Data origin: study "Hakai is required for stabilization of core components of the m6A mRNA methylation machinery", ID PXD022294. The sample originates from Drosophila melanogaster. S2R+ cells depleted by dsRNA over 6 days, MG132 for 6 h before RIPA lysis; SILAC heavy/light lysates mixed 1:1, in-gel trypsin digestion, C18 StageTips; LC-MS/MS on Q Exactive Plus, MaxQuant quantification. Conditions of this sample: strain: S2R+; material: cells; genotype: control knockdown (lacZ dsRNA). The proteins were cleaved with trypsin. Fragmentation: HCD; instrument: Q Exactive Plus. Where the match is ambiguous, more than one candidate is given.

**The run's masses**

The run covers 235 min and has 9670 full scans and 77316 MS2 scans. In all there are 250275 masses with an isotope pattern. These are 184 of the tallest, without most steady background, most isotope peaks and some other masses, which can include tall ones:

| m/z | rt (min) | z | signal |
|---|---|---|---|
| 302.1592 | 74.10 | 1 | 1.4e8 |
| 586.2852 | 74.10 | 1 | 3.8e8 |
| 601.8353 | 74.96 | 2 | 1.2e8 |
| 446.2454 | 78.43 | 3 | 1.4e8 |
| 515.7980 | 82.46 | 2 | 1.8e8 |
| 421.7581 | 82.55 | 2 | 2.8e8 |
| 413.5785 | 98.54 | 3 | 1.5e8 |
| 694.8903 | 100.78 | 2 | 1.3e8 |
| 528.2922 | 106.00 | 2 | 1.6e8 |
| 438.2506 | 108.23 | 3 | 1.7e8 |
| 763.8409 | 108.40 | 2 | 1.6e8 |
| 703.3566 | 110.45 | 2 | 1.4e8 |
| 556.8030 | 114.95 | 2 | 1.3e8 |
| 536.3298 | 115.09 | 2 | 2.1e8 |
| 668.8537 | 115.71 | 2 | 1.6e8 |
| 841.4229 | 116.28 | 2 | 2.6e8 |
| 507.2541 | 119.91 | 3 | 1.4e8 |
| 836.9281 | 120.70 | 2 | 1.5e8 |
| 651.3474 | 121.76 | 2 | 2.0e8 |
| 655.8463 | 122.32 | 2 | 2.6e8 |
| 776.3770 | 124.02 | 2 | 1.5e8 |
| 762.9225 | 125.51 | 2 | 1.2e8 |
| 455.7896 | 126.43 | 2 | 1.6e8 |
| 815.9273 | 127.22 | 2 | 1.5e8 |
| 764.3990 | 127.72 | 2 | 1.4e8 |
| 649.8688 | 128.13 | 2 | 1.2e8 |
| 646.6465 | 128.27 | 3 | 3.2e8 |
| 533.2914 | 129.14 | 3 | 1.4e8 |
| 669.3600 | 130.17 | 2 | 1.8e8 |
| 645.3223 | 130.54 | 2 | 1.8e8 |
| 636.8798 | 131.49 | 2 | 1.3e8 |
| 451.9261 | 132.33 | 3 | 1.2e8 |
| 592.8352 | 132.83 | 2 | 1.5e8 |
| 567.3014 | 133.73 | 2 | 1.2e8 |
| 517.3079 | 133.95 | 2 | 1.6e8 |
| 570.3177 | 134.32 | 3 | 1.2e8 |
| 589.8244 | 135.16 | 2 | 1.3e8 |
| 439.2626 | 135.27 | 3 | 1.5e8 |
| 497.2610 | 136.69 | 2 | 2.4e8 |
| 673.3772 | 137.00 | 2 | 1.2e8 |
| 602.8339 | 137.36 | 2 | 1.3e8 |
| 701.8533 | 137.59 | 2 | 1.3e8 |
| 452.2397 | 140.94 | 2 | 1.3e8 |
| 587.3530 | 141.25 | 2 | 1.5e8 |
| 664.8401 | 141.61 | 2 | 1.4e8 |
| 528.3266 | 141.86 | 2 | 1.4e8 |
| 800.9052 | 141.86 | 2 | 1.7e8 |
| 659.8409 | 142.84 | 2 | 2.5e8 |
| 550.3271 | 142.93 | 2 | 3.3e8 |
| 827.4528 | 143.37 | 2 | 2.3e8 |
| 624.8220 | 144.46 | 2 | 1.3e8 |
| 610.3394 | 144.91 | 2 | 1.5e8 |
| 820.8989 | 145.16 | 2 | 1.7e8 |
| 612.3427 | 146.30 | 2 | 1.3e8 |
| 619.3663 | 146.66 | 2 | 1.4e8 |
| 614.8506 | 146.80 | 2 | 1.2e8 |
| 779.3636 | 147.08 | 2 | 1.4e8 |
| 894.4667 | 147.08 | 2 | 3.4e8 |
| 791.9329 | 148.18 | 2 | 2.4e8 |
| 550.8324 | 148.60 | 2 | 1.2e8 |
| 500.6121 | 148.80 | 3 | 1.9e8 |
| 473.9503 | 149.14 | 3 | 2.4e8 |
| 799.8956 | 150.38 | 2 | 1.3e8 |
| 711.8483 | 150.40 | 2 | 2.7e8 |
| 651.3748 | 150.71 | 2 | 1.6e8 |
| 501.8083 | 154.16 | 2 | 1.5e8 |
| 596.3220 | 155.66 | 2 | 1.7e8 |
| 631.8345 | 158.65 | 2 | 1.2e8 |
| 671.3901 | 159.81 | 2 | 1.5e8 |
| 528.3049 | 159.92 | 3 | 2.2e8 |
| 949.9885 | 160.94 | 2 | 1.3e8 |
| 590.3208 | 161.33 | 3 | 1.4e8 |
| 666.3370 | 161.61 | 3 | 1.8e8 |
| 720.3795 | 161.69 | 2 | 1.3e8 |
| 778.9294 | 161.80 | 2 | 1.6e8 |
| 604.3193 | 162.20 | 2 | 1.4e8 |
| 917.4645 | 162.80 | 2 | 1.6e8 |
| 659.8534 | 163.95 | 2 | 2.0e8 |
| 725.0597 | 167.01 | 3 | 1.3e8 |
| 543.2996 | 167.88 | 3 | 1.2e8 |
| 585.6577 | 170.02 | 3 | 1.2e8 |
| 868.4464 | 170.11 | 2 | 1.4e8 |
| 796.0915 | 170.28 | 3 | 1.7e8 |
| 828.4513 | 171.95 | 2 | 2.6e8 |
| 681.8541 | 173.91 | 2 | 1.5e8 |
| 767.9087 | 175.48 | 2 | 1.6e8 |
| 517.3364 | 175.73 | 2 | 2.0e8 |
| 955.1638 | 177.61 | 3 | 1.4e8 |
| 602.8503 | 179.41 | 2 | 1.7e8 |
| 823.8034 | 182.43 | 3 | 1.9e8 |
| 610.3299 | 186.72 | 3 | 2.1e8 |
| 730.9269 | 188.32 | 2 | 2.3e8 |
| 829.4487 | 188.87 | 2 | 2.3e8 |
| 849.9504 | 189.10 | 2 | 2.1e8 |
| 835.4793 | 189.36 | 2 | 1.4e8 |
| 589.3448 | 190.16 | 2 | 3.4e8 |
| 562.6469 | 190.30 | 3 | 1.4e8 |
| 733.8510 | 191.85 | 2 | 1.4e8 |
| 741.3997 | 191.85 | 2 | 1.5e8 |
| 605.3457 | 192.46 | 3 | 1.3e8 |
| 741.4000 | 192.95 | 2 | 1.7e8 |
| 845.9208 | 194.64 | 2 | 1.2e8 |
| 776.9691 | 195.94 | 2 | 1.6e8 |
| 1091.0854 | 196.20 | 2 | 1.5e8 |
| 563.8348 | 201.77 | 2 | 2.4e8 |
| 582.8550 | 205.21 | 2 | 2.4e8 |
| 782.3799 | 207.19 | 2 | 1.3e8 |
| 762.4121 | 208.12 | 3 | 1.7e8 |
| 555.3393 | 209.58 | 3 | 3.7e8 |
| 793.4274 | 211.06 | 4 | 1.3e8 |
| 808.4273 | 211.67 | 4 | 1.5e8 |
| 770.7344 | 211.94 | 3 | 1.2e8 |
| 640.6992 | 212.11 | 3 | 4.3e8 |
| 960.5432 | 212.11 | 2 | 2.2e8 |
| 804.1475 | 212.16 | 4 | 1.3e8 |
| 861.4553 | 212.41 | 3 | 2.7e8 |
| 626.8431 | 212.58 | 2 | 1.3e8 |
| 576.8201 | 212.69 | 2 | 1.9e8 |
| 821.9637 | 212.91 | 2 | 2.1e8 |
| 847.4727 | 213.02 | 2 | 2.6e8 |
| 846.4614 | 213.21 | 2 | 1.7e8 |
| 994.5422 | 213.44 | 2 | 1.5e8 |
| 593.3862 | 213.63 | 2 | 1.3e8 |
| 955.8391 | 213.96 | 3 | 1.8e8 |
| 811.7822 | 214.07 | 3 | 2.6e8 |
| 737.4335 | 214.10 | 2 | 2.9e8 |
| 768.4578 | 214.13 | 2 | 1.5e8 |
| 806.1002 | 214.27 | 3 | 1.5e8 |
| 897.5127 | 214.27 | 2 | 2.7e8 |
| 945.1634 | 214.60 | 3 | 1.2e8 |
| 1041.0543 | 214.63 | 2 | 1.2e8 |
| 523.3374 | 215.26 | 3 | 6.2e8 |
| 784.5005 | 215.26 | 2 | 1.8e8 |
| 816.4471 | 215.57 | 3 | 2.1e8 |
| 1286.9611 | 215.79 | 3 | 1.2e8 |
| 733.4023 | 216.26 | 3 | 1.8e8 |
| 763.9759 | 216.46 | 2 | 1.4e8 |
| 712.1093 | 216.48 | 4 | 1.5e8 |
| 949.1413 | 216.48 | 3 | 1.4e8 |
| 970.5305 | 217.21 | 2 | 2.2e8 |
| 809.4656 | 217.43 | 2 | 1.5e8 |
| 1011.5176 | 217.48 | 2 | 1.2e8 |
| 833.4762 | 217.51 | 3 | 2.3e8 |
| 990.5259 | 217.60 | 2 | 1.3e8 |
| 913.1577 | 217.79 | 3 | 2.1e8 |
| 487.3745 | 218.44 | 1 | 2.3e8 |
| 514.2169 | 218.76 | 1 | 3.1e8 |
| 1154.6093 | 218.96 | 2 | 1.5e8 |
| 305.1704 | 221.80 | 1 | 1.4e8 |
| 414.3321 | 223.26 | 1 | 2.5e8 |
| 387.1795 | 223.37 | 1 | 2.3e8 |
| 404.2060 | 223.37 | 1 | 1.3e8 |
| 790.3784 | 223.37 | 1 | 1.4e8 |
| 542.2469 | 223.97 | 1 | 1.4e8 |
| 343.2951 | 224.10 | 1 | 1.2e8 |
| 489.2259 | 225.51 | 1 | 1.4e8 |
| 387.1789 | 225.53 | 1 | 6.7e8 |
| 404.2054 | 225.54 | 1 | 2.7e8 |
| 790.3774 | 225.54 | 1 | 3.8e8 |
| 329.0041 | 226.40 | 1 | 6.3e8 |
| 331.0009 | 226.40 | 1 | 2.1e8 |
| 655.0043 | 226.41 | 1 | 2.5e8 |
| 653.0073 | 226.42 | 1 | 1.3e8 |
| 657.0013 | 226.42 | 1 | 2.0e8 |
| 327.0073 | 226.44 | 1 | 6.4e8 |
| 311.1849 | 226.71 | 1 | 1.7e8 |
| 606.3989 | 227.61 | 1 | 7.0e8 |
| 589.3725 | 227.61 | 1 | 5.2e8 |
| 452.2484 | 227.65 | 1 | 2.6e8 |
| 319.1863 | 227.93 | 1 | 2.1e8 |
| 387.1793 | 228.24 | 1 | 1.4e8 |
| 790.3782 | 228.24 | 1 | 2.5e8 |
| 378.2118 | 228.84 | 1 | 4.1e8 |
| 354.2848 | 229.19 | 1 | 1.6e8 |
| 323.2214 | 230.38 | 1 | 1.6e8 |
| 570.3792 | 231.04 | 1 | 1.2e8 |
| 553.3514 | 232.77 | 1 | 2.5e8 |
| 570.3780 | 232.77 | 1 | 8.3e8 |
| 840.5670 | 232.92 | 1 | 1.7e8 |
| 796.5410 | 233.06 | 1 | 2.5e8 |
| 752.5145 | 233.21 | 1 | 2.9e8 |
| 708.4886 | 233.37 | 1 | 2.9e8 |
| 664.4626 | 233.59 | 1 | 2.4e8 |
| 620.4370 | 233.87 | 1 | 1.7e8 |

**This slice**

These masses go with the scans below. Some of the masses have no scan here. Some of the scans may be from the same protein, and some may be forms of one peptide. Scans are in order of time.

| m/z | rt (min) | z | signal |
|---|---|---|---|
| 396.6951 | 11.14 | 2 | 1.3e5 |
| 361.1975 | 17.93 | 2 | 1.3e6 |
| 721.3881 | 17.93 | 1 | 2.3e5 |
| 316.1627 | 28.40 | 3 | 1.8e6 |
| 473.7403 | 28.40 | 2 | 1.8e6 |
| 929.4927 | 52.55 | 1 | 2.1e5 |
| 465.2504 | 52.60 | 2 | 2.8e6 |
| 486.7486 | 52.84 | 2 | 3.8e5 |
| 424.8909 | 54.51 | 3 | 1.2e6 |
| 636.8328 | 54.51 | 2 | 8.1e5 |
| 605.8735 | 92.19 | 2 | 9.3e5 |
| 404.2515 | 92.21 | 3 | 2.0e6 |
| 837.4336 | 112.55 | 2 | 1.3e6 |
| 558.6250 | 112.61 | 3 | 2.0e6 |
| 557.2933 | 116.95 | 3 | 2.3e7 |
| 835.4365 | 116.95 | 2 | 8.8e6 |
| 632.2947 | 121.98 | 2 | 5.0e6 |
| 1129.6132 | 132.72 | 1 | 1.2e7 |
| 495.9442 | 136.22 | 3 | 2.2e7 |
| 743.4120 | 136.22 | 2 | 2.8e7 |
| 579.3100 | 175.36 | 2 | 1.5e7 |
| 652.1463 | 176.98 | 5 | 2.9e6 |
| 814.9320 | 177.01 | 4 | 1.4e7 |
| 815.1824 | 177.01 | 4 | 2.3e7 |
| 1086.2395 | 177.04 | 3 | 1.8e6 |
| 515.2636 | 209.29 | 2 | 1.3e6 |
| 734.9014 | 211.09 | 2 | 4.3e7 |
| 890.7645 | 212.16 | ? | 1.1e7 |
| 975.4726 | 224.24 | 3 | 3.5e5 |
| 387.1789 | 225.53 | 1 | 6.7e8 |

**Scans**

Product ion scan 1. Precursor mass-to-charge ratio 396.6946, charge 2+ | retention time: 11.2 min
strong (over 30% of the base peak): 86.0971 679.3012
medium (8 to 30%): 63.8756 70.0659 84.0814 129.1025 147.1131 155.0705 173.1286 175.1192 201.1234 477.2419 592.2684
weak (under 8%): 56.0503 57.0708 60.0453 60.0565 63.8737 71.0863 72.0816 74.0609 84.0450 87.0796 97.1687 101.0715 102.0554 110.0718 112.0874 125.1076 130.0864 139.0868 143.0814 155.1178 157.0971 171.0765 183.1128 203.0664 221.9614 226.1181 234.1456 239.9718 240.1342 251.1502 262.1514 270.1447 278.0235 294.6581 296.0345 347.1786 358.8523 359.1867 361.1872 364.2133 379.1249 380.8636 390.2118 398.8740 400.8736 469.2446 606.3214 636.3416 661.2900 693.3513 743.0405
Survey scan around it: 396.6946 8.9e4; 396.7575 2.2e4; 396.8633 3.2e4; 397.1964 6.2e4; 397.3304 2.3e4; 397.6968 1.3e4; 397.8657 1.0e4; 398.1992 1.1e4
Proposed sequence: LSDSQSR
Chance of being right: 0.99
Protein: Protein transport protein Sec31A (Sec31, A1Z7J6)
Peak labels: 60.0453 immonium S; 84.0450 immonium Q-NH3; 86.0971 immonium L/I; 101.0715 immonium Q; 112.0874 immonium R-NH3; 173.1286 a2; 175.1192 y1; 183.1128 b2-H2O; 201.1234 b2; 203.0664 internal-SD; 262.1514 y2; 390.2118 y3; 477.2419 y4; 592.2684 y5; 661.2900 y6-H2O; 679.3012 y6

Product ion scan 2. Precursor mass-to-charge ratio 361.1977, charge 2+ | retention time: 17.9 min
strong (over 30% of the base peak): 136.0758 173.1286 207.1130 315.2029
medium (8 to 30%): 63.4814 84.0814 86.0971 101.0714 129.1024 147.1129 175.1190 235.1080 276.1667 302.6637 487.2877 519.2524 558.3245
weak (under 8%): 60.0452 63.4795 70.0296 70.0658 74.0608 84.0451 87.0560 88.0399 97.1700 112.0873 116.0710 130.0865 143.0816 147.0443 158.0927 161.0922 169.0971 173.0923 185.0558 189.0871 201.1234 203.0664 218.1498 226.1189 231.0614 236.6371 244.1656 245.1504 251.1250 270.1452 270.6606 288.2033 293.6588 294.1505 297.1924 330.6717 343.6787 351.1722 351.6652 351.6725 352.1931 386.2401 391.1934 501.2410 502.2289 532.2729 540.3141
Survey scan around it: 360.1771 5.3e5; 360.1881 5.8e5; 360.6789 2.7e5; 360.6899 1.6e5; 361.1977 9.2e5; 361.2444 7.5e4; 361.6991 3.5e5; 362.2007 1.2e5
Proposed sequence: YATAPAK
Chance of being right: 0.99
Protein: Protein transport protein Sec31A (Sec31, A1Z7J6)
Peak labels: 70.0658 immonium P; 74.0608 immonium T; 84.0814 immonium K-NH3; 129.1024 y1-H2O; 130.0865 y1-NH3; 136.0758 immonium Y; 147.1129 y1; 169.0971 internal-AP; 173.0923 internal-AT; 201.1234 y2-NH3; 207.1130 a2; 218.1498 y2; 235.1080 b2; 270.1452 internal-TAP; 270.6606 y6-H2O++; 297.1924 y3-H2O; 315.2029 y3; 352.1931 prec-H2O++; 386.2401 y4; 487.2877 y5; 540.3141 y6-H2O; 558.3245 y6

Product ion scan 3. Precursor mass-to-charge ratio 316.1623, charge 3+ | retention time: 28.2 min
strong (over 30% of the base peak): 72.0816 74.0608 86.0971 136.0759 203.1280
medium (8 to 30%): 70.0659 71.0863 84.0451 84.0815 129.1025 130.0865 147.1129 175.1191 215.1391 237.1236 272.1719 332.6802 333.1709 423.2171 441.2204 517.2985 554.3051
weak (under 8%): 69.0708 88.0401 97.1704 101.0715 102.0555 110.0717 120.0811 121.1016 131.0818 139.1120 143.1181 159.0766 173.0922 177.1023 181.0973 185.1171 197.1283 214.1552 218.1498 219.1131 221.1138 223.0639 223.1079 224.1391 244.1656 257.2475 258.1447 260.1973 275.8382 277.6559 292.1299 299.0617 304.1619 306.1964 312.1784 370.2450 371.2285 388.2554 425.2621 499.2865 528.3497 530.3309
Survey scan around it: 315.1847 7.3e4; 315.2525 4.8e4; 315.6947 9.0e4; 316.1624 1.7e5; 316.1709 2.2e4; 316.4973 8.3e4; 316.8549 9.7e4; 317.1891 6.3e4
Proposed sequence: TYQIHER
Chance of being right: 0.98
Protein: Protein transport protein Sec31A (Sec31, A1Z7J6)
Peak labels: 74.0608 a1; 84.0451 immonium E-H2O; 86.0971 immonium L/I; 101.0715 immonium Q; 102.0555 immonium E; 110.0717 immonium H; 136.0759 immonium Y; 175.1191 y1; 221.1138 y3++; 237.1236 a2; 277.6559 y4++; 304.1619 y2; 332.6802 y5-H2O++; 333.1709 y5-NH3++; 423.2171 y6++; 441.2204 y3; 554.3051 y4

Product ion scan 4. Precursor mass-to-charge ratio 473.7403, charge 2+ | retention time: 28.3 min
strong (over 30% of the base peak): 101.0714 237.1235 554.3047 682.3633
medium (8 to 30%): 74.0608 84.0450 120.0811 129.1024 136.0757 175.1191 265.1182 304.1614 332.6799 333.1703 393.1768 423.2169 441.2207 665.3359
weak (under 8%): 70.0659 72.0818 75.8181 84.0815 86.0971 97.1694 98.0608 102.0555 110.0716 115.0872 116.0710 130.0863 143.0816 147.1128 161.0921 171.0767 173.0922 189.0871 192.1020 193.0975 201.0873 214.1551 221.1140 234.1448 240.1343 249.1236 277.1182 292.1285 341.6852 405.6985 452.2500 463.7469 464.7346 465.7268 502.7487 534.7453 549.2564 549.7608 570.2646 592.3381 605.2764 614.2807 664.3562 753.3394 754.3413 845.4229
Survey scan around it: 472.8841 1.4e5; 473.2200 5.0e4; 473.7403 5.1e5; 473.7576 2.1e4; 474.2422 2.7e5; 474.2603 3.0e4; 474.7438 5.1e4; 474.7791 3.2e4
Same neutral mass as scan 3, at another charge and at about the same time. Recurring here: scan 3's y1, y2, y3, y4 and y6++.
Proposed sequence: TYQIHER
Chance of being right: 0.99
Protein: Protein transport protein Sec31A (Sec31, A1Z7J6)
Peak labels: 74.0608 a1; 84.0450 immonium E-H2O; 86.0971 immonium L/I; 101.0714 immonium Q; 102.0555 immonium E; 110.0716 immonium H; 136.0757 immonium Y; 175.1191 y1; 237.1235 a2; 265.1182 b2; 292.1285 internal-YQ; 304.1614 y2; 332.6799 y5-H2O++; 333.1703 y5-NH3++; 341.6852 y5++; 393.1768 b3; 423.2169 y6++; 441.2207 y3; 464.7346 prec-H2O++; 554.3047 y4; 664.3562 y5-H2O; 665.3359 y5-NH3; 682.3633 y5; 845.4229 y6

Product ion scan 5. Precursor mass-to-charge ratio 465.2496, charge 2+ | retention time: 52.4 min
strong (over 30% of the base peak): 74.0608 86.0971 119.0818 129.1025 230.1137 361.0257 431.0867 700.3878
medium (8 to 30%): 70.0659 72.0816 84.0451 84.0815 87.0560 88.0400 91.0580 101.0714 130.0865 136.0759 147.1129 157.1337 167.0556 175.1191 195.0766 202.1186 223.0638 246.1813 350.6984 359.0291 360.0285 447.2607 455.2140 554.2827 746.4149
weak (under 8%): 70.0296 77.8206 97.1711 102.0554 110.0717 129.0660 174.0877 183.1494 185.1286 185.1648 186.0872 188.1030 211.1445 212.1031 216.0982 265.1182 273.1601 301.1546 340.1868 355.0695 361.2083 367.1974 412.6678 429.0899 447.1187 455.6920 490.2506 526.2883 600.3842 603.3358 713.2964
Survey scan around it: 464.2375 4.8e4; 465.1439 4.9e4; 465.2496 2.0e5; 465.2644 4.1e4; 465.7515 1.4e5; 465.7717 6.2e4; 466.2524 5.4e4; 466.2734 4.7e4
Proposed sequence: TQPLEDVK
Chance of being right: 0.99
Protein: Protein transport protein Sec31A (Sec31, A1Z7J6)
Peak labels: 70.0659 immonium P; 72.0816 immonium V; 74.0608 a1; 84.0451 immonium E-H2O; 84.0815 immonium K-NH3; 86.0971 immonium L/I; 88.0400 immonium D; 101.0714 immonium Q; 102.0554 immonium E; 129.1025 y1-H2O; 130.0865 y1-NH3; 147.1129 y1; 202.1186 a2; 212.1031 b2-H2O; 230.1137 b2; 246.1813 y2; 340.1868 internal-PLE; 350.6984 y6++; 361.2083 y3; 455.2140 internal-PLED; 490.2506 y4; 554.2827 internal-PLEDV; 603.3358 y5; 700.3878 y6

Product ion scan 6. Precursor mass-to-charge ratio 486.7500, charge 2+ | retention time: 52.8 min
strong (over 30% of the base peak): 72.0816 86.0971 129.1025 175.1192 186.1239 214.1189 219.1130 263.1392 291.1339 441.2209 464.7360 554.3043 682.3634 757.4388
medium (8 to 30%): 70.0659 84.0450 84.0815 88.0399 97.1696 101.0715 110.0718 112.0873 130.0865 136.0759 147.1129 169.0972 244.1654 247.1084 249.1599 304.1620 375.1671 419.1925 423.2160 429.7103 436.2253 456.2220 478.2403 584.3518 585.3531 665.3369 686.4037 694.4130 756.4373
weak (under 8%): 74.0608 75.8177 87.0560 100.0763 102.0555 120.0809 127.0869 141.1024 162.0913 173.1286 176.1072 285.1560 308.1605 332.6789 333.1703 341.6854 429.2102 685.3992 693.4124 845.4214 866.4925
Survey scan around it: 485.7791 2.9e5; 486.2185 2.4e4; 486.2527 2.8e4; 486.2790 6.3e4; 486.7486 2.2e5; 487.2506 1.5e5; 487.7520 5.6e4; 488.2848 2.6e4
Relative to scan 4, this peptide measures about 26.02 Da heavier. The peaks in common include scan 4's y1, y2, y3, y4, y5, y5++, y6 and y6++. Moved by the same mass: that scan's b2 to 291.1339, b3 to 419.1925.
Proposed sequence: (+26)-TYQIHER
Chance of being right: 0.75
Protein: Protein transport protein Sec31A (Sec31, A1Z7J6), if the peptide is right
Peak labels: 74.0608 immonium T; 84.0450 immonium E-H2O; 86.0971 immonium L/I; 100.0763 a1; 101.0715 immonium Q; 102.0555 immonium E; 110.0718 immonium H; 112.0873 immonium R-NH3; 136.0759 immonium Y; 175.1192 y1; 263.1392 a2; 291.1339 b2; 304.1620 y2; 332.6789 y5-H2O++; 333.1703 y5-NH3++; 341.6854 y5++; 419.1925 b3; 423.2160 y6++; 441.2209 y3; 478.2403 prec-NH3++; 554.3043 y4; 665.3369 y5-NH3; 682.3634 y5; 845.4214 y6

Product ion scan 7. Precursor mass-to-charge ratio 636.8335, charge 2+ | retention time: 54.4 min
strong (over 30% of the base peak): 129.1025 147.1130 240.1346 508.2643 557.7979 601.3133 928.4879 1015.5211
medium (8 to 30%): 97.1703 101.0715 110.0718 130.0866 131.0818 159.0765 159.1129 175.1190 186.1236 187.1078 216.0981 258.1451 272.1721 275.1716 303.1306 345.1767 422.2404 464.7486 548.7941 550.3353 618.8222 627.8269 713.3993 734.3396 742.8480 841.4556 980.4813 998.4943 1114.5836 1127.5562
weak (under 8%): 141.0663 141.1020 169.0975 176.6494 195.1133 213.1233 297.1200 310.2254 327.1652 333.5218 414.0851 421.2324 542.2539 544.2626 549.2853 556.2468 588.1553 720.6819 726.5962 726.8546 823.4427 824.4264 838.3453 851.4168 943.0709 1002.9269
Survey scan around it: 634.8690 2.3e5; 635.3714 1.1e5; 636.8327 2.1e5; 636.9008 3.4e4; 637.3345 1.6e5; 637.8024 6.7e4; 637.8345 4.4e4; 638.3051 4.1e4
Proposed sequence: ASVSSQYKFQK
Chance of being right: 0.99
Protein: Protein transport protein Sec31A (Sec31, A1Z7J6)
Peak labels: 101.0715 immonium Q; 129.1025 y1-H2O; 130.0866 y1-NH3; 131.0818 a2; 141.0663 b2-H2O; 147.1130 y1; 159.0765 b2; 159.1129 internal-SV-CO; 169.0975 internal-SV-H2O; 187.1078 internal-SV; 216.0981 internal-SQ; 240.1346 b3-H2O; 258.1451 b3; 275.1716 y2; 303.1306 internal-SSQ; 327.1652 b4-H2O; 345.1767 b4; 421.2324 y6++; 422.2404 y3; 464.7486 y7++; 508.2643 y8++; 542.2539 b6-H2O; 548.7941 y9-H2O++; 549.2853 y9-NH3++; 550.3353 y4; 557.7979 y9++; 601.3133 y10++; 627.8269 prec-H2O++; 713.3993 y5; 824.4264 y6-NH3; 841.4556 y6; 928.4879 y7; 980.4813 b9-H2O; 998.4943 b9; 1015.5211 y8; 1114.5836 y9

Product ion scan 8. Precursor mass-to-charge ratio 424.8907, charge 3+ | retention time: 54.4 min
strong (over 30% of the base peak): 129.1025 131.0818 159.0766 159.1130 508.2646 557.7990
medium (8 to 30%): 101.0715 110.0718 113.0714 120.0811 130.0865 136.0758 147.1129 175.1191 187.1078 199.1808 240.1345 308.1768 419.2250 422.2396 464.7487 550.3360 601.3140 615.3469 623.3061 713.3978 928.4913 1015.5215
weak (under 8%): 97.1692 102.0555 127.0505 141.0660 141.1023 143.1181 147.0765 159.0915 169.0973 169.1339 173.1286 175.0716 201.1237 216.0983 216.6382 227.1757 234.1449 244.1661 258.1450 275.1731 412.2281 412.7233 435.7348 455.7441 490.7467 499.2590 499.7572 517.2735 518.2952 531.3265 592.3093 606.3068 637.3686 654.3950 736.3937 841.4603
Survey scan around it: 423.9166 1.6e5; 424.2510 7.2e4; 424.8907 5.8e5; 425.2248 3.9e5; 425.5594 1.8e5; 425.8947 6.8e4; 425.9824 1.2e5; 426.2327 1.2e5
Same neutral mass as scan 7, at another charge and at about the same time. Recurring here: that scan's y5, y6, y7, y7++, y8, y8++, y9++ and y10++.
Proposed sequence: ASVSSQYKFQK
Chance of being right: 0.99
Protein: Protein transport protein Sec31A (Sec31, A1Z7J6)
Peak labels: 101.0715 immonium Q; 120.0811 immonium F; 129.1025 y1-H2O; 130.0865 y1-NH3; 131.0818 a2; 136.0758 immonium Y; 141.0660 b2-H2O; 147.0765 internal-SS-CO; 147.1129 y1; 159.0766 b2; 159.1130 internal-SV-CO; 169.0973 internal-SV-H2O; 175.0716 internal-SS; 187.1078 internal-SV; 216.0983 internal-SQ; 240.1345 b3-H2O; 258.1450 b3; 275.1731 y2; 412.7233 y6-NH3++; 422.2396 y3; 455.7441 y7-H2O++; 464.7487 y7++; 490.7467 b9-H2O++; 499.2590 y8-H2O++; 499.7572 y8-H2O++ M+1; 508.2646 y8++; 550.3360 y4; 557.7990 y9++; 592.3093 y10-H2O++; 601.3140 y10++; 713.3978 y5; 841.4603 y6; 928.4913 y7; 1015.5215 y8
Probably co-isolated: KLLQGNPVGQSK, 3+, precursor 423.58. Ions: 234.1449 y2; 419.2250 y4; 518.2952 y5; 615.3469 y6; 654.3950 b6

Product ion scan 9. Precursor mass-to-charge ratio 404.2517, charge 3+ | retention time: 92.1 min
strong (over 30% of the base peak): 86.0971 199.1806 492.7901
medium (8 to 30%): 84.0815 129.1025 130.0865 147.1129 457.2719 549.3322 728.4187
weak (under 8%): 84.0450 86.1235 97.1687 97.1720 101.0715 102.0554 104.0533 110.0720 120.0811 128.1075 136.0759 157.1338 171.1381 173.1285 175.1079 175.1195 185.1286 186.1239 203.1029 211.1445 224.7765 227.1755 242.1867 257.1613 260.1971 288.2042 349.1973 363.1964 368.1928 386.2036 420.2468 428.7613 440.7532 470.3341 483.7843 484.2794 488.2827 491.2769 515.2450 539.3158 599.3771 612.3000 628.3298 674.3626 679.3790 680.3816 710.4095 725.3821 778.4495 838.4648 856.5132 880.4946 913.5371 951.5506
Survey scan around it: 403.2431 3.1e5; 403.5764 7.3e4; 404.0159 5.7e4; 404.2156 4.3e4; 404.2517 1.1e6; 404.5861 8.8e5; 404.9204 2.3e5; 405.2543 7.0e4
Proposed sequence: LLAGKEEPLLK
Chance of being right: 0.99
Protein: Protein transport protein Sec31A (Sec31, A1Z7J6)
Peak labels: 84.0450 immonium E-H2O; 84.0815 immonium K-NH3; 86.0971 immonium L/I; 102.0554 immonium E; 129.1025 y1-H2O; 130.0865 y1-NH3; 147.1129 y1; 157.1338 internal-LA-CO; 185.1286 internal-LA; 186.1239 internal-GK; 199.1806 a2; 211.1445 internal-PL; 227.1755 b2; 242.1867 y2-H2O; 257.1613 internal-AGK; 260.1971 y2; 386.2036 internal-AGKE; 420.2468 y7-NH3++; 428.7613 y7++; 457.2719 y8++; 470.3341 y4; 483.7843 y9-H2O++; 484.2794 y9-NH3++; 492.7901 y9++; 549.3322 y10++; 599.3771 y5; 710.4095 y6-H2O; 728.4187 y6; 838.4648 b8; 856.5132 y7; 913.5371 y8; 951.5506 b9

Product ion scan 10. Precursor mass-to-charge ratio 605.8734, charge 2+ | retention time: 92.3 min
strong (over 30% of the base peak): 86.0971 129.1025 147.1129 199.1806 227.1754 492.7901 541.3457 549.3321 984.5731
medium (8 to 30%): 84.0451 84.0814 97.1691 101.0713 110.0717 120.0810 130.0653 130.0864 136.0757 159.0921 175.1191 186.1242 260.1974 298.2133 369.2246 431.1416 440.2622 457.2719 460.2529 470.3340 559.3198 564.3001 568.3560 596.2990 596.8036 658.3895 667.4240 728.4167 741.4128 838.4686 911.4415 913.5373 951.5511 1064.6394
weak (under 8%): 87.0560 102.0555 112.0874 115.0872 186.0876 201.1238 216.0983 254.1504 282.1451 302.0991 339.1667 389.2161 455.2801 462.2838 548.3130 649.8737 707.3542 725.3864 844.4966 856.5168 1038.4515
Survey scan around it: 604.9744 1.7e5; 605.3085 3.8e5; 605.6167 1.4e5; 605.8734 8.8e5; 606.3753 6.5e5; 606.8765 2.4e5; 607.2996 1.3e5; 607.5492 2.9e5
Same neutral mass as scan 9, at another charge and at about the same time. Recurring here: scan 9's y2, y4, y6, y7, y8, y8++, y9++ and y10++.
Proposed sequence: LLAGKEEPLLK
Chance of being right: 0.99
Protein: Protein transport protein Sec31A (Sec31, A1Z7J6)
Peak labels: 84.0451 immonium E-H2O; 84.0814 immonium K-NH3; 86.0971 immonium L/I; 102.0555 immonium E; 129.1025 y1-H2O; 130.0864 y1-NH3; 147.1129 y1; 186.1242 internal-GK; 199.1806 a2; 227.1754 b2; 260.1974 y2; 298.2133 b3; 457.2719 y8++; 470.3340 y4; 492.7901 y9++; 549.3321 y10++; 728.4167 y6; 741.4128 b7; 838.4686 b8; 856.5168 y7; 913.5373 y8; 951.5511 b9; 984.5731 y9; 1064.6394 b10

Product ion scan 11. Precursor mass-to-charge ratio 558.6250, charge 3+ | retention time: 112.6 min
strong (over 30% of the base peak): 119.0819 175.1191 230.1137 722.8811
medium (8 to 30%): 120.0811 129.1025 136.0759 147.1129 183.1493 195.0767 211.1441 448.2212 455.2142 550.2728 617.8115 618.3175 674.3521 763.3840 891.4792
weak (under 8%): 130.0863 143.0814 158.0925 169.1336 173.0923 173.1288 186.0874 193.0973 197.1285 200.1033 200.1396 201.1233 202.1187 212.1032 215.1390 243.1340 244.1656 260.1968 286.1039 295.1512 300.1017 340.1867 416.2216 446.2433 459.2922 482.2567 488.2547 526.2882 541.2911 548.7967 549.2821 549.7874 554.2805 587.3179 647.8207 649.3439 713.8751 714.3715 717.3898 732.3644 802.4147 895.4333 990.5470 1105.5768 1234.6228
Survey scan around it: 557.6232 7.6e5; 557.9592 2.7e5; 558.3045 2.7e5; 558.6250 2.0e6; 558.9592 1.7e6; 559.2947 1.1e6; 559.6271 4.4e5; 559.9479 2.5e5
Compared with scan 5, this peptide measures about 744.37 Da heavier. The peaks in common include that scan's b2. Shifted by that mass, divided by the ion's charge: scan 5's y1 to 891.4792 (y7 here), y2 to 990.5470 (y8 here), y3 to 1105.5768 (y9 here), y4 to 1234.6228 (y10 here), y6++ to 722.8811 (y12++ here).
Proposed sequence: TQPLEDVKNVAW(kyn)NR
Chance of being right: 0.85
Protein: Protein transport protein Sec31A (Sec31, A1Z7J6)
Peak labels: 158.0925 y1-NH3; 175.1191 y1; 183.1493 internal-PL-CO; 202.1187 a2; 211.1441 internal-PL; 212.1032 b2-H2O; 215.1390 internal-LE-CO; 230.1137 b2; 243.1340 internal-LE; 340.1867 internal-PLE; 446.2433 y7++; 455.2142 internal-PLED; 482.2567 y12+++; 550.2728 y4; 554.2805 internal-PLEDV; 617.8115 y10++; 618.3175 y10++ M+1; 649.3439 y5; 674.3521 y11++; 713.8751 y12-H2O++; 714.3715 y12-NH3++; 722.8811 y12++; 763.3840 y6; 891.4792 y7; 990.5470 y8; 1105.5768 y9; 1234.6228 y10

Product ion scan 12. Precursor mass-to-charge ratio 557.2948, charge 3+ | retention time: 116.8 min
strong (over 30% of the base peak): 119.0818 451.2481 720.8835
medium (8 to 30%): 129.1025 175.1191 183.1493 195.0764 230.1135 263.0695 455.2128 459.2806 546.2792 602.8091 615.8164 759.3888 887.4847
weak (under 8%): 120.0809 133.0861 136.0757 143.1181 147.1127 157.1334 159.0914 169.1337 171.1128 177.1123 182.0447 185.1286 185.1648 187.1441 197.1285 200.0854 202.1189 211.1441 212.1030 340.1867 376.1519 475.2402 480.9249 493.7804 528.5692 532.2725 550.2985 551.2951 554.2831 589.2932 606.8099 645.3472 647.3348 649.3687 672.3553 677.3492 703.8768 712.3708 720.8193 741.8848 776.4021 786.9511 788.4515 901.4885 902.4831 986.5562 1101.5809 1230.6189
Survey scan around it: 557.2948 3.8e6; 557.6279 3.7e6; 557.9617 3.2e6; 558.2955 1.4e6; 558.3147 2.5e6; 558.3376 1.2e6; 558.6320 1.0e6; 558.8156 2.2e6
Relative to scan 11, this peptide measures about 3.99 Da lighter. Recurring here: that scan's b2 and y1. Moved by the same mass: that scan's y4 to 546.2792, y5 to 645.3472, y6 to 759.3888, y7 to 887.4847, y8 to 986.5562.
Proposed sequence: TQPLEDVKNVAWNR
Chance of being right: 0.99
Protein: Protein transport protein Sec31A (Sec31, A1Z7J6)
Peak labels: 143.1181 internal-VA-CO; 159.0914 immonium W; 171.1128 internal-VA; 175.1191 y1; 183.1493 internal-PL-CO; 202.1189 a2; 211.1441 internal-PL; 212.1030 b2-H2O; 230.1135 b2; 340.1867 internal-PLE; 455.2128 internal-PLED; 475.2402 y3; 480.9249 y12+++; 493.7804 y8++; 546.2792 y4; 551.2951 y9++; 554.2831 b10-NH3++; 606.8099 y10-H2O++; 615.8164 y10++; 645.3472 y5; 672.3553 y11++; 712.3708 y12-NH3++; 720.8835 y12++; 759.3888 y6; 776.4021 y13-NH3++; 887.4847 y7; 986.5562 y8; 1101.5809 y9; 1230.6189 y10

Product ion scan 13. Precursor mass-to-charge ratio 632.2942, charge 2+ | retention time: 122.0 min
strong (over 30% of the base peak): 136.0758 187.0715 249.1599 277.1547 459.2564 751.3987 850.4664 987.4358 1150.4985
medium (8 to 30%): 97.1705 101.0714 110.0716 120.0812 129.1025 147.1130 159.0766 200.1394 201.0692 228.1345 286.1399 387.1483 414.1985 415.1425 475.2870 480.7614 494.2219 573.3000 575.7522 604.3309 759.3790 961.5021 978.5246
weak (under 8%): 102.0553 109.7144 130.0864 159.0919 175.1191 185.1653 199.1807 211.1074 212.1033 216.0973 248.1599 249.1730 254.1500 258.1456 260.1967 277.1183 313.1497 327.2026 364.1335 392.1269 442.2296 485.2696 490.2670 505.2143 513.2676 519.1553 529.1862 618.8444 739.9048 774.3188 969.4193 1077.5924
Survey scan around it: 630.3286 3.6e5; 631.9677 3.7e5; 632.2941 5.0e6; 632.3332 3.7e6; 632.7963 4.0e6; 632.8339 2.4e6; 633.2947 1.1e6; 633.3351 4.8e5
Proposed sequence: IYC(nem)WNPNTK
Chance of being right: 0.99
Protein: Protein transport protein Sec31A (Sec31, A1Z7J6)
Peak labels: 129.1025 y1-H2O; 130.0864 y1-NH3; 136.0758 immonium Y; 147.1130 y1; 159.0919 immonium W; 212.1033 internal-NP; 216.0973 internal-NT; 248.1599 y2; 249.1599 a2; 277.1547 b2; 313.1497 internal-PNT; 364.1335 internal-YC(nem)-CO; 387.1483 internal-C(nem)W-CO; 392.1269 internal-YC(nem); 415.1425 internal-C(nem)W; 442.2296 y4-NH3; 459.2564 y4; 494.2219 y7++; 505.2143 b3; 529.1862 internal-C(nem)WN; 573.3000 y5; 575.7522 y8++; 759.3790 y6; 969.4193 y7-H2O; 987.4358 y7; 1150.4985 y8
Probably co-isolated: GEVQVFESQLK, 2+, precursor 632.33. Ions: 187.0715 b2; 260.1967 y2; 286.1399 b3; 414.1985 b4; 475.2870 y4; 513.2676 b5; 604.3309 y5; 751.3987 y6; 850.4664 y7; 978.5246 y8; 1077.5924 y9

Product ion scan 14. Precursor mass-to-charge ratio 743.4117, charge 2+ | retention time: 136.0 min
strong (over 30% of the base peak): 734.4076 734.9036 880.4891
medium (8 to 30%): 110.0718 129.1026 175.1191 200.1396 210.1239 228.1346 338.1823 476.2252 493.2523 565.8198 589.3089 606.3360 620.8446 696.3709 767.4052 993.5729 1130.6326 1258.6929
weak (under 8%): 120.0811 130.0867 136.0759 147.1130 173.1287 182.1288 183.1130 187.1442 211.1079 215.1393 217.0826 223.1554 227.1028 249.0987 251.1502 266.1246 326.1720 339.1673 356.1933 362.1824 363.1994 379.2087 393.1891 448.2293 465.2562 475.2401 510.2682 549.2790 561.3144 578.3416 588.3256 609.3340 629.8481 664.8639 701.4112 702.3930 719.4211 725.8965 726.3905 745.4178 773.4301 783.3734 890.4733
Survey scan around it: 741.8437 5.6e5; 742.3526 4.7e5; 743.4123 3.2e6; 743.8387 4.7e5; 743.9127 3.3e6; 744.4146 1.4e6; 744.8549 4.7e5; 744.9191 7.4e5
Proposed sequence: QVQHILASVFSTR
Chance of being right: 0.99
Protein: Protein transport protein Sec31A (Sec31, A1Z7J6)
Peak labels: 110.0718 immonium H; 120.0811 immonium F; 175.1191 y1; 200.1396 a2; 210.1239 b2-H2O; 211.1079 b2-NH3; 223.1554 internal-HI-CO; 228.1346 b2; 251.1502 internal-HI; 266.1246 internal-QH; 338.1823 b3-H2O; 339.1673 b3-NH3; 356.1933 b3; 363.1994 y3; 379.2087 internal-QHI; 465.2562 a4; 475.2401 b4-H2O; 476.2252 b4-NH3; 493.2523 b4; 510.2682 y4; 565.8198 y10++; 578.3416 a5; 588.3256 b5-H2O; 589.3089 b5-NH3; 606.3360 b5; 609.3340 y5; 620.8446 y11-H2O++; 629.8481 y11++; 696.3709 y6; 701.4112 b6-H2O; 702.3930 b6-NH3; 719.4211 b6; 734.4076 prec-H2O++; 734.9036 prec-NH3++; 767.4052 y7; 773.4301 b7-NH3; 880.4891 y8; 993.5729 y9; 1130.6326 y10; 1258.6929 y11

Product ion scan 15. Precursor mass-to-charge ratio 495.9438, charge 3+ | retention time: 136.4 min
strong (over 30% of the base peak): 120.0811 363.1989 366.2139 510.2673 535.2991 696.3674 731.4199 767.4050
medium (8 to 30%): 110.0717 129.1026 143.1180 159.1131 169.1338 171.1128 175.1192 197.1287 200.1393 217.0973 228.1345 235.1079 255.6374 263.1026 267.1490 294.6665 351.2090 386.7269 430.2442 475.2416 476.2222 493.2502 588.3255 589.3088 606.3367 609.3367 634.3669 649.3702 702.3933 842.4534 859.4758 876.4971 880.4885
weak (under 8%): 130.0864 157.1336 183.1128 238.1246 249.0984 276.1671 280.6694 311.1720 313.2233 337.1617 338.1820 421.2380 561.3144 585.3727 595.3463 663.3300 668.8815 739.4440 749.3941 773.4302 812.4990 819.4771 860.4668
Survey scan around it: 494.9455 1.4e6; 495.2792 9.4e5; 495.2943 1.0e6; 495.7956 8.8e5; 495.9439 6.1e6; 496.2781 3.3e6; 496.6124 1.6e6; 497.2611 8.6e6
Same neutral mass as scan 14, in a different charge state and at about the same time. The peaks in common include that scan's b5, y1, y3, y4, y5, y6, y7 and y8.
Proposed sequence: QVQHILASVFSTR
Chance of being right: 0.99
Protein: Protein transport protein Sec31A (Sec31, A1Z7J6)
Peak labels: 110.0717 immonium H; 120.0811 immonium F; 175.1192 y1; 200.1393 a2; 217.0973 internal-FS-H2O; 228.1345 b2; 235.1079 internal-FS; 238.1246 b4-H2O++; 255.6374 y4++; 276.1671 y2; 294.6665 b5-H2O++; 338.1820 b3-H2O; 351.2090 b6-H2O++; 363.1989 y3; 386.7269 b7-H2O++; 430.2442 b8-H2O++; 475.2416 b4-H2O; 476.2222 b4-NH3; 493.2502 b4; 510.2673 y4; 588.3255 b5-H2O; 589.3088 b5-NH3; 606.3367 b5; 609.3367 y5; 696.3674 y6; 702.3933 b6-NH3; 749.3941 y7-H2O; 767.4050 y7; 773.4302 b7-NH3; 859.4758 b8-H2O; 860.4668 b8-NH3; 880.4885 y8

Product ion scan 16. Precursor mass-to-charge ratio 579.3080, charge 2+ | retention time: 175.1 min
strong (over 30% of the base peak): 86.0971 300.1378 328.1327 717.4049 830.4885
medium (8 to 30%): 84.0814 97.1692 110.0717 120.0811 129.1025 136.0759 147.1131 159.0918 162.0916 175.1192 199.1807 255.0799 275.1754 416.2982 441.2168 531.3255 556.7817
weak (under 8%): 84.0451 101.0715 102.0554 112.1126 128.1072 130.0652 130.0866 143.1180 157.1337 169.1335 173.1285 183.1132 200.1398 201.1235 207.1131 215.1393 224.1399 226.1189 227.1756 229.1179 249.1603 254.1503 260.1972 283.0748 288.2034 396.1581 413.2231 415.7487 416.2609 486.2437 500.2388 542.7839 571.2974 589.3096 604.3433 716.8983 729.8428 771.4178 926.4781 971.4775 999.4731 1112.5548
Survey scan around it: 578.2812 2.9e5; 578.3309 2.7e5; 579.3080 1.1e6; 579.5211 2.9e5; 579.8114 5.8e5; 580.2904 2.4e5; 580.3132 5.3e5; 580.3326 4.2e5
Proposed sequence: C(nem)VIWDLRK
Chance of being right: 0.98
Protein: Protein transport protein Sec31A (Sec31, A1Z7J6)
Peak labels: 84.0814 immonium K-NH3; 86.0971 immonium L/I; 129.1025 y1-H2O; 130.0866 y1-NH3; 147.1131 y1; 159.0918 immonium W; 201.1235 internal-DL-CO; 229.1179 internal-DL; 300.1378 a2; 328.1327 b2; 413.2231 a3; 415.7487 y6++; 416.2982 y3; 441.2168 b3; 531.3255 y4; 571.2974 internal-WDLR; 717.4049 y5; 830.4885 y6

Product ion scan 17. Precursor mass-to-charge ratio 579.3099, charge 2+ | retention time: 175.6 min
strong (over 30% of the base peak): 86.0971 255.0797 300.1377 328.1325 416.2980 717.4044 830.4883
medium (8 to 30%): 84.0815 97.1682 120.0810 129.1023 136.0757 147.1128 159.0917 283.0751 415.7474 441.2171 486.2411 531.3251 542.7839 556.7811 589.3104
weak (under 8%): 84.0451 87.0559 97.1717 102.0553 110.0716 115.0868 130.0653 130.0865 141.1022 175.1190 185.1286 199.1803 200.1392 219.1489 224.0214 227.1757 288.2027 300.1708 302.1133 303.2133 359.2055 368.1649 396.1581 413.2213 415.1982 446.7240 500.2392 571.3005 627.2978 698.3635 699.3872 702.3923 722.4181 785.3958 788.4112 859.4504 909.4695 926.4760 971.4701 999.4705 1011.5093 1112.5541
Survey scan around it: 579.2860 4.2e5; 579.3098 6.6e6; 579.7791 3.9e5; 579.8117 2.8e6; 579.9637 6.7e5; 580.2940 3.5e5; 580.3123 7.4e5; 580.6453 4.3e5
The same precursor as scan 16 and at about the same time. Shared peaks include that scan's b2, b3, y1, y3, y4, y5, y6 and y6++.
Proposed sequence: C(nem)VIWDLRK
Chance of being right: 0.99
Protein: Protein transport protein Sec31A (Sec31, A1Z7J6)
Peak labels: 84.0815 immonium K-NH3; 86.0971 immonium L/I; 129.1023 y1-H2O; 130.0865 y1-NH3; 147.1128 y1; 159.0917 immonium W; 300.1377 a2; 300.1708 internal-IW; 302.1133 internal-WD; 303.2133 y2; 328.1325 b2; 359.2055 y5++; 413.2213 a3; 415.1982 internal-IWD; 415.7474 y6++; 416.2980 y3; 441.2171 b3; 531.3251 y4; 571.3005 internal-WDLR; 627.2978 b4; 699.3872 y5-H2O; 717.4044 y5; 830.4883 y6; 1011.5093 b7

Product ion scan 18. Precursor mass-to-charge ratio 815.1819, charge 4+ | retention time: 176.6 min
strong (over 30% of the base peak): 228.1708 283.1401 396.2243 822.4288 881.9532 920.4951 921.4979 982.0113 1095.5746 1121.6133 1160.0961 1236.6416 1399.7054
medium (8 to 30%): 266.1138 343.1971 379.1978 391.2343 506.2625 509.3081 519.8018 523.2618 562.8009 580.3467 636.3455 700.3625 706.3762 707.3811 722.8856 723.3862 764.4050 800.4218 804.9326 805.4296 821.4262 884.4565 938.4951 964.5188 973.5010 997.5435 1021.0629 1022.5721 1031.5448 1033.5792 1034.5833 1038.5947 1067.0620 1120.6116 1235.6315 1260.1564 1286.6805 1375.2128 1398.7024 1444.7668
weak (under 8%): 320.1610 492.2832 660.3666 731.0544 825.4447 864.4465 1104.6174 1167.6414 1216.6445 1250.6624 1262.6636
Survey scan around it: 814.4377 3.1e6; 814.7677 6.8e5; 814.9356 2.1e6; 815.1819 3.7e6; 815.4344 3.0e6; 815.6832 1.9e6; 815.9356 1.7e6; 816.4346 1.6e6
Proposed sequence: NPALIASASLEGAVSIYSLHGGTHHLVQTANK picked at isotope +1
Chance of being right: 0.99
Protein: Protein transport protein Sec31A (Sec31, A1Z7J6)
Peak labels: 266.1138 b3-NH3; 283.1401 b3; 343.1971 internal-IASA; 379.1978 b4-NH3; 396.2243 b4; 492.2832 b5-NH3; 509.3081 b5; 580.3467 b6; 660.3666 y6; 700.3625 y13++; 800.4218 y15++; 825.4447 b9; 881.9532 y16++; 921.4979 b10-NH3; 938.4951 y17++; 973.5010 y18-NH3++; 982.0113 y18++; 1031.5448 y19++; 1067.0620 y20++; 1095.5746 y21++; 1160.0961 y22++; 1216.6445 y23++; 1260.1564 y24++; 1262.6636 y12

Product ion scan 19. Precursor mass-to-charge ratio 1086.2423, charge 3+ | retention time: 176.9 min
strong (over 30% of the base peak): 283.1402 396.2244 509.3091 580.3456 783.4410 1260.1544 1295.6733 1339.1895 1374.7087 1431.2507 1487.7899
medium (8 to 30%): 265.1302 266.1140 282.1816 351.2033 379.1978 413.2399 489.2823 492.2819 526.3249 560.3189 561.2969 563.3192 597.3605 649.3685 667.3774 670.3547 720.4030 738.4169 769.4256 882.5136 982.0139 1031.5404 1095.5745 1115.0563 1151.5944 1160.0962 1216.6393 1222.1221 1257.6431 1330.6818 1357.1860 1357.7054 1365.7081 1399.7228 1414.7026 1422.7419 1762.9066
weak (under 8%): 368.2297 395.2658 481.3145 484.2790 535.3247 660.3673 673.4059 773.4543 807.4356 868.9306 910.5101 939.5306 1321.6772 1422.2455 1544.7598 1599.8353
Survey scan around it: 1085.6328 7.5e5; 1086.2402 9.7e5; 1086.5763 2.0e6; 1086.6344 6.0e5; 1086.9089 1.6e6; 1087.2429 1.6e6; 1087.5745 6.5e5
Proposed sequence: NPALIASASLEGAVSIYSLHGGTHHLVQTANK
Chance of being right: 0.99
Protein: Protein transport protein Sec31A (Sec31, A1Z7J6)
Peak labels: 265.1302 b3-H2O; 266.1140 b3-NH3; 282.1816 internal-PAL; 283.1402 b3; 368.2297 a4; 379.1978 b4-NH3; 395.2658 internal-PALI; 396.2244 b4; 481.3145 a5; 492.2819 b5-NH3; 509.3091 b5; 561.2969 y5; 563.3192 b6-NH3; 580.3456 b6; 649.3685 b7-H2O; 660.3673 y6; 667.3774 b7; 720.4030 b8-H2O; 738.4169 b8; 773.4543 y7; 807.4356 b9-H2O; 910.5101 y8; 982.0139 y18++; 1031.5404 y19++; 1095.5745 y21++; 1160.0962 y22++; 1216.6393 y23++; 1260.1544 y24++; 1295.6733 y25++; 1330.6818 y26-NH3++; 1339.1895 y26++; 1365.7081 y27-H2O++; 1374.7087 y27++; 1399.7228 y13; 1422.2455 y28-H2O++; 1422.7419 y28-NH3++; 1431.2507 y28++; 1487.7899 y29++; 1599.8353 y15; 1762.9066 y16

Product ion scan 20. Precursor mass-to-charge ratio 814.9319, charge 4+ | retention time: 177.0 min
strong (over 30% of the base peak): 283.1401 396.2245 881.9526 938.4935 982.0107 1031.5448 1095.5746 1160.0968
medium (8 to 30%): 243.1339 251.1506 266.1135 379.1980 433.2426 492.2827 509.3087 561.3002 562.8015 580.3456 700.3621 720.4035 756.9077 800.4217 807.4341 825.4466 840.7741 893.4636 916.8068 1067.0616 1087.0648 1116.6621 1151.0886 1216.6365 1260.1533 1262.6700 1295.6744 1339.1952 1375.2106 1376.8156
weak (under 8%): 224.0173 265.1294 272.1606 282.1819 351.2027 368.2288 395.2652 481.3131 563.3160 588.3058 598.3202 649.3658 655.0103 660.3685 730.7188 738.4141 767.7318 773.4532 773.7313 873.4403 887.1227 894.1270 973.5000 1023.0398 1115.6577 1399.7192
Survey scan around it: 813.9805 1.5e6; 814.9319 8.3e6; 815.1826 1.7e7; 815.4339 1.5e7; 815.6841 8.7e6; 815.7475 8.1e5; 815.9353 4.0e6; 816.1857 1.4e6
The same neutral mass as scan 19, at another charge and at about the same time. Shared peaks include scan 19's y18++, y19++, y21++, y22++, y23++, y24++, y25++ and y26++.
Proposed sequence: NPALIASASLEGAVSIYSLHGGTHHLVQTANK
Chance of being right: 0.99
Protein: Protein transport protein Sec31A (Sec31, A1Z7J6)
Peak labels: 243.1339 internal-LE; 251.1506 internal-LH; 265.1294 b3-H2O; 266.1135 b3-NH3; 272.1606 internal-IAS; 282.1819 internal-PAL; 283.1401 b3; 368.2288 a4; 379.1980 b4-NH3; 395.2652 internal-PALI; 396.2245 b4; 433.2426 y4; 481.3131 a5; 492.2827 b5-NH3; 509.3087 b5; 561.3002 y5; 563.3160 b6-NH3; 580.3456 b6; 588.3058 y16+++; 649.3658 b7-H2O; 655.0103 y18+++; 660.3685 y6; 700.3621 y13++; 720.4035 b8-H2O; 730.7188 y21+++; 738.4141 b8; 756.9077 y14++; 773.4532 y7; 773.7313 y22+++; 800.4217 y15++; 807.4341 b9-H2O; 825.4466 b9; 873.4403 y16-NH3++; 881.9526 y16++; 916.8068 y27+++; 938.4935 y17++; 973.5000 y18-NH3++; 982.0107 y18++; 1023.0398 y19-NH3++; 1031.5448 y19++; 1067.0616 y20++; 1087.0648 y21-NH3++; 1095.5746 y21++; 1151.0886 y22-H2O++; 1160.0968 y22++; 1216.6365 y23++; 1260.1533 y24++; 1262.6700 y12; 1295.6744 y25++; 1339.1952 y26++; 1399.7192 y13

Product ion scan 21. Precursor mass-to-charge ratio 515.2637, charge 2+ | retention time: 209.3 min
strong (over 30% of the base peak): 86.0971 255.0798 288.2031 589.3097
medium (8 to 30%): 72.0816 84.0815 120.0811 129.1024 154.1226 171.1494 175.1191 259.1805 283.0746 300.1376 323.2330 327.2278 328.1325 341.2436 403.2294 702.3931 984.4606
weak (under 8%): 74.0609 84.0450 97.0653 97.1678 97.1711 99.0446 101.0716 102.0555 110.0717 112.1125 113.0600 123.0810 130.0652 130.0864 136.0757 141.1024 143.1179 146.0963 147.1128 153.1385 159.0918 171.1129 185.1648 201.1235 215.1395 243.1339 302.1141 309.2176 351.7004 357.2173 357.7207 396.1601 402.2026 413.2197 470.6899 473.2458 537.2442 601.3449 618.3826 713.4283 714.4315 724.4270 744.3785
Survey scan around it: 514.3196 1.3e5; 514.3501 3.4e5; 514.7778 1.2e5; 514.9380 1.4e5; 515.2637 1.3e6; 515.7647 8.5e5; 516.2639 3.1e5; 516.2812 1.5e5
Against scan 16, this peptide measures about 128.09 Da lighter. Shared peaks include scan 16's b2. Shifted by that mass, divided by the ion's charge: that scan's y3 to 288.2031 (y2 here), y4 to 403.2294 (y3 here), y5 to 589.3097 (y4 here), y6 to 702.3931 (y5 here), y6++ to 351.7004 (y5++ here).
Proposed sequence: C(nem)VIWDLR
Chance of being right: 0.98
Protein: Protein transport protein Sec31A (Sec31, A1Z7J6)
Peak labels: 72.0816 immonium V; 86.0971 immonium L/I; 159.0918 immonium W; 175.1191 y1; 288.2031 y2; 300.1376 a2; 302.1141 internal-WD; 328.1325 b2; 351.7004 y5++; 403.2294 y3; 413.2197 a3; 589.3097 y4; 702.3931 y5

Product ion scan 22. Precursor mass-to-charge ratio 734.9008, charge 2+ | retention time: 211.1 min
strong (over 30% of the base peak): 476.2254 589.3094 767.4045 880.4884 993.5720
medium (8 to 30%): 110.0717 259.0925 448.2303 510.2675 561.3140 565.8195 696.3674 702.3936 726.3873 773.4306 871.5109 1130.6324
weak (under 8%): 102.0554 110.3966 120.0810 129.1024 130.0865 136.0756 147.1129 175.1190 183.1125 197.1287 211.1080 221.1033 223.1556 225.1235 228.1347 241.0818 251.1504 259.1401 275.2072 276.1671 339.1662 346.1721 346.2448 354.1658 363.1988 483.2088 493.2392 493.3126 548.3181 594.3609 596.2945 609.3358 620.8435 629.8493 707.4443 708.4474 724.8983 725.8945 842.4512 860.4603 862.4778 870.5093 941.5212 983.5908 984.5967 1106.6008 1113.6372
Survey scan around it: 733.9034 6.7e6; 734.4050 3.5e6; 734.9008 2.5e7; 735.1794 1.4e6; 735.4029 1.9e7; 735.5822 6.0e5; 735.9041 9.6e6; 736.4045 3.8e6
Relative to scan 14, this peptide measures about 17.02 Da lighter. Recurring here: that scan's y5, y6, y7, y8, y9, y10, y10++ and y11++. Shifted by that mass: scan 14's b2 to 211.1080, b3 to 339.1662, b4 to 476.2254, b5 to 589.3094, b6 to 702.3936.
Proposed sequence: (pyro)-QVQHILASVFSTR
Chance of being right: 0.99
Protein: Protein transport protein Sec31A (Sec31, A1Z7J6)
Peak labels: 110.0717 immonium H; 120.0810 immonium F; 175.1190 y1; 183.1125 a2; 211.1080 b2; 223.1556 internal-HI-CO; 228.1347 internal-VQ; 251.1504 internal-HI; 259.1401 y2-NH3; 276.1671 y2; 339.1662 b3; 346.1721 y3-NH3; 363.1988 y3; 448.2303 a4; 476.2254 b4; 493.2392 y4-NH3; 510.2675 y4; 561.3140 a5; 565.8195 y10++; 589.3094 b5; 609.3358 y5; 620.8435 y11-H2O++; 629.8493 y11++; 696.3674 y6; 702.3936 b6; 725.8945 prec-H2O++; 726.3873 prec-NH3++; 767.4045 y7; 773.4306 b7; 842.4512 b8-H2O; 860.4603 b8; 862.4778 y8-H2O; 880.4884 y8; 941.5212 b9-H2O; 993.5720 y9; 1106.6008 b10; 1130.6324 y10

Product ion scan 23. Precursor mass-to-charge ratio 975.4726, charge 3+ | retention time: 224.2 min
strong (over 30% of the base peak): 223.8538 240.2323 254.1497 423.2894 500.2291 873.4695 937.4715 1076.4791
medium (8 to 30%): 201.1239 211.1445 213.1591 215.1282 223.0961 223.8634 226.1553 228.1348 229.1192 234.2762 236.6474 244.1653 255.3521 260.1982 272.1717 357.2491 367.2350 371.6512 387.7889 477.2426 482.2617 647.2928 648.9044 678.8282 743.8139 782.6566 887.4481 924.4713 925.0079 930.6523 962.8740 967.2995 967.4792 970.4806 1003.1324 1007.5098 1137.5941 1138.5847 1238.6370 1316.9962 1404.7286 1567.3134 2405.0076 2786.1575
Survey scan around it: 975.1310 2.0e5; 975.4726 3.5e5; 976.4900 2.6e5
Proposed sequence: IPEGEILSEVATTASWYSDVQFC(nem)PR picked at isotope +1
Chance of being right: 0.90
Protein: Protein transport protein Sec31A (Sec31, A1Z7J6)
Peak labels: 211.1445 b2; 272.1717 y2; 500.2291 y3; 647.2928 y4; 1076.4791 y8; 1138.5847 b11

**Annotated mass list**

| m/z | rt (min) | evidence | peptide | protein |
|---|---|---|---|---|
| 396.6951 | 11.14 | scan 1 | LSDSQSR | Sec31 |
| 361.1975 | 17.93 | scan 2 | YATAPAK | Sec31 |
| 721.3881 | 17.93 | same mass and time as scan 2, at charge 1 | YATAPAK | Sec31 |
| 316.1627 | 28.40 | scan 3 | TYQIHER | Sec31 |
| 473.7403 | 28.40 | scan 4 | TYQIHER | Sec31 |
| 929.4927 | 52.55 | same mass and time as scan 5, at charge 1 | TQPLEDVK | Sec31 |
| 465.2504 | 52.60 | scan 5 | TQPLEDVK | Sec31 |
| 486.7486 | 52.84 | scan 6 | (+26)-TYQIHER (uncertain) | Sec31, if the peptide is right |
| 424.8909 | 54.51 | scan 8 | ASVSSQYKFQK | Sec31 |
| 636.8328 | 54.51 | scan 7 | ASVSSQYKFQK | Sec31 |
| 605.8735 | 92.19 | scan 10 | LLAGKEEPLLK | Sec31 |
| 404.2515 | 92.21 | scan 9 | LLAGKEEPLLK | Sec31 |
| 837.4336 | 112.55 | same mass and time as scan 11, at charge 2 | TQPLEDVKNVAW(kyn)NR | Sec31 |
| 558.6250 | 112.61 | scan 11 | TQPLEDVKNVAW(kyn)NR | Sec31 |
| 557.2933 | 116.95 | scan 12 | TQPLEDVKNVAWNR | Sec31 |
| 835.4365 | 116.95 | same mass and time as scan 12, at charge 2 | TQPLEDVKNVAWNR | Sec31 |
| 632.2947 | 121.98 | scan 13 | IYC(nem)WNPNTK | Sec31 |
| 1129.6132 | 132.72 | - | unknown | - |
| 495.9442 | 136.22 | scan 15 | QVQHILASVFSTR | Sec31 |
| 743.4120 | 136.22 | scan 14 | QVQHILASVFSTR | Sec31 |
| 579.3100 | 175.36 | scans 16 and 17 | C(nem)VIWDLRK | Sec31 |
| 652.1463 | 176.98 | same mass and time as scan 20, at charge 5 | NPALIASASLEGAVSIYSLHGGTHHLVQTANK | Sec31 |
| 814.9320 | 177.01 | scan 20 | NPALIASASLEGAVSIYSLHGGTHHLVQTANK | Sec31 |
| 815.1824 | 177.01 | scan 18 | NPALIASASLEGAVSIYSLHGGTHHLVQTANK picked at isotope +1 | Sec31 |
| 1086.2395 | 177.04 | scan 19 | NPALIASASLEGAVSIYSLHGGTHHLVQTANK | Sec31 |
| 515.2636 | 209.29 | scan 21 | C(nem)VIWDLR | Sec31 |
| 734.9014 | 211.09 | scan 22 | (pyro)-QVQHILASVFSTR | Sec31 |
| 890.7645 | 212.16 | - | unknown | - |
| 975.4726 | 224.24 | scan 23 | IPEGEILSEVATTASWYSDVQFC(nem)PR picked at isotope +1 | Sec31 |
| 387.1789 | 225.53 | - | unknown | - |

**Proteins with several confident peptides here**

- Scans 1, 2, 3, 4, 5, 7, 8, 9, 10, 11, 12, 13, 14, 15, 16, 17, 18, 19, 20, 21, 22 and 23: 13 peptides of Protein transport protein Sec31A (Sec31, A1Z7J6). These scans cover residues 59-69, 100-110, 159-193, 200-206, 241-254 and 278-343 of its 1241 residues. Scan 6 may belong here too.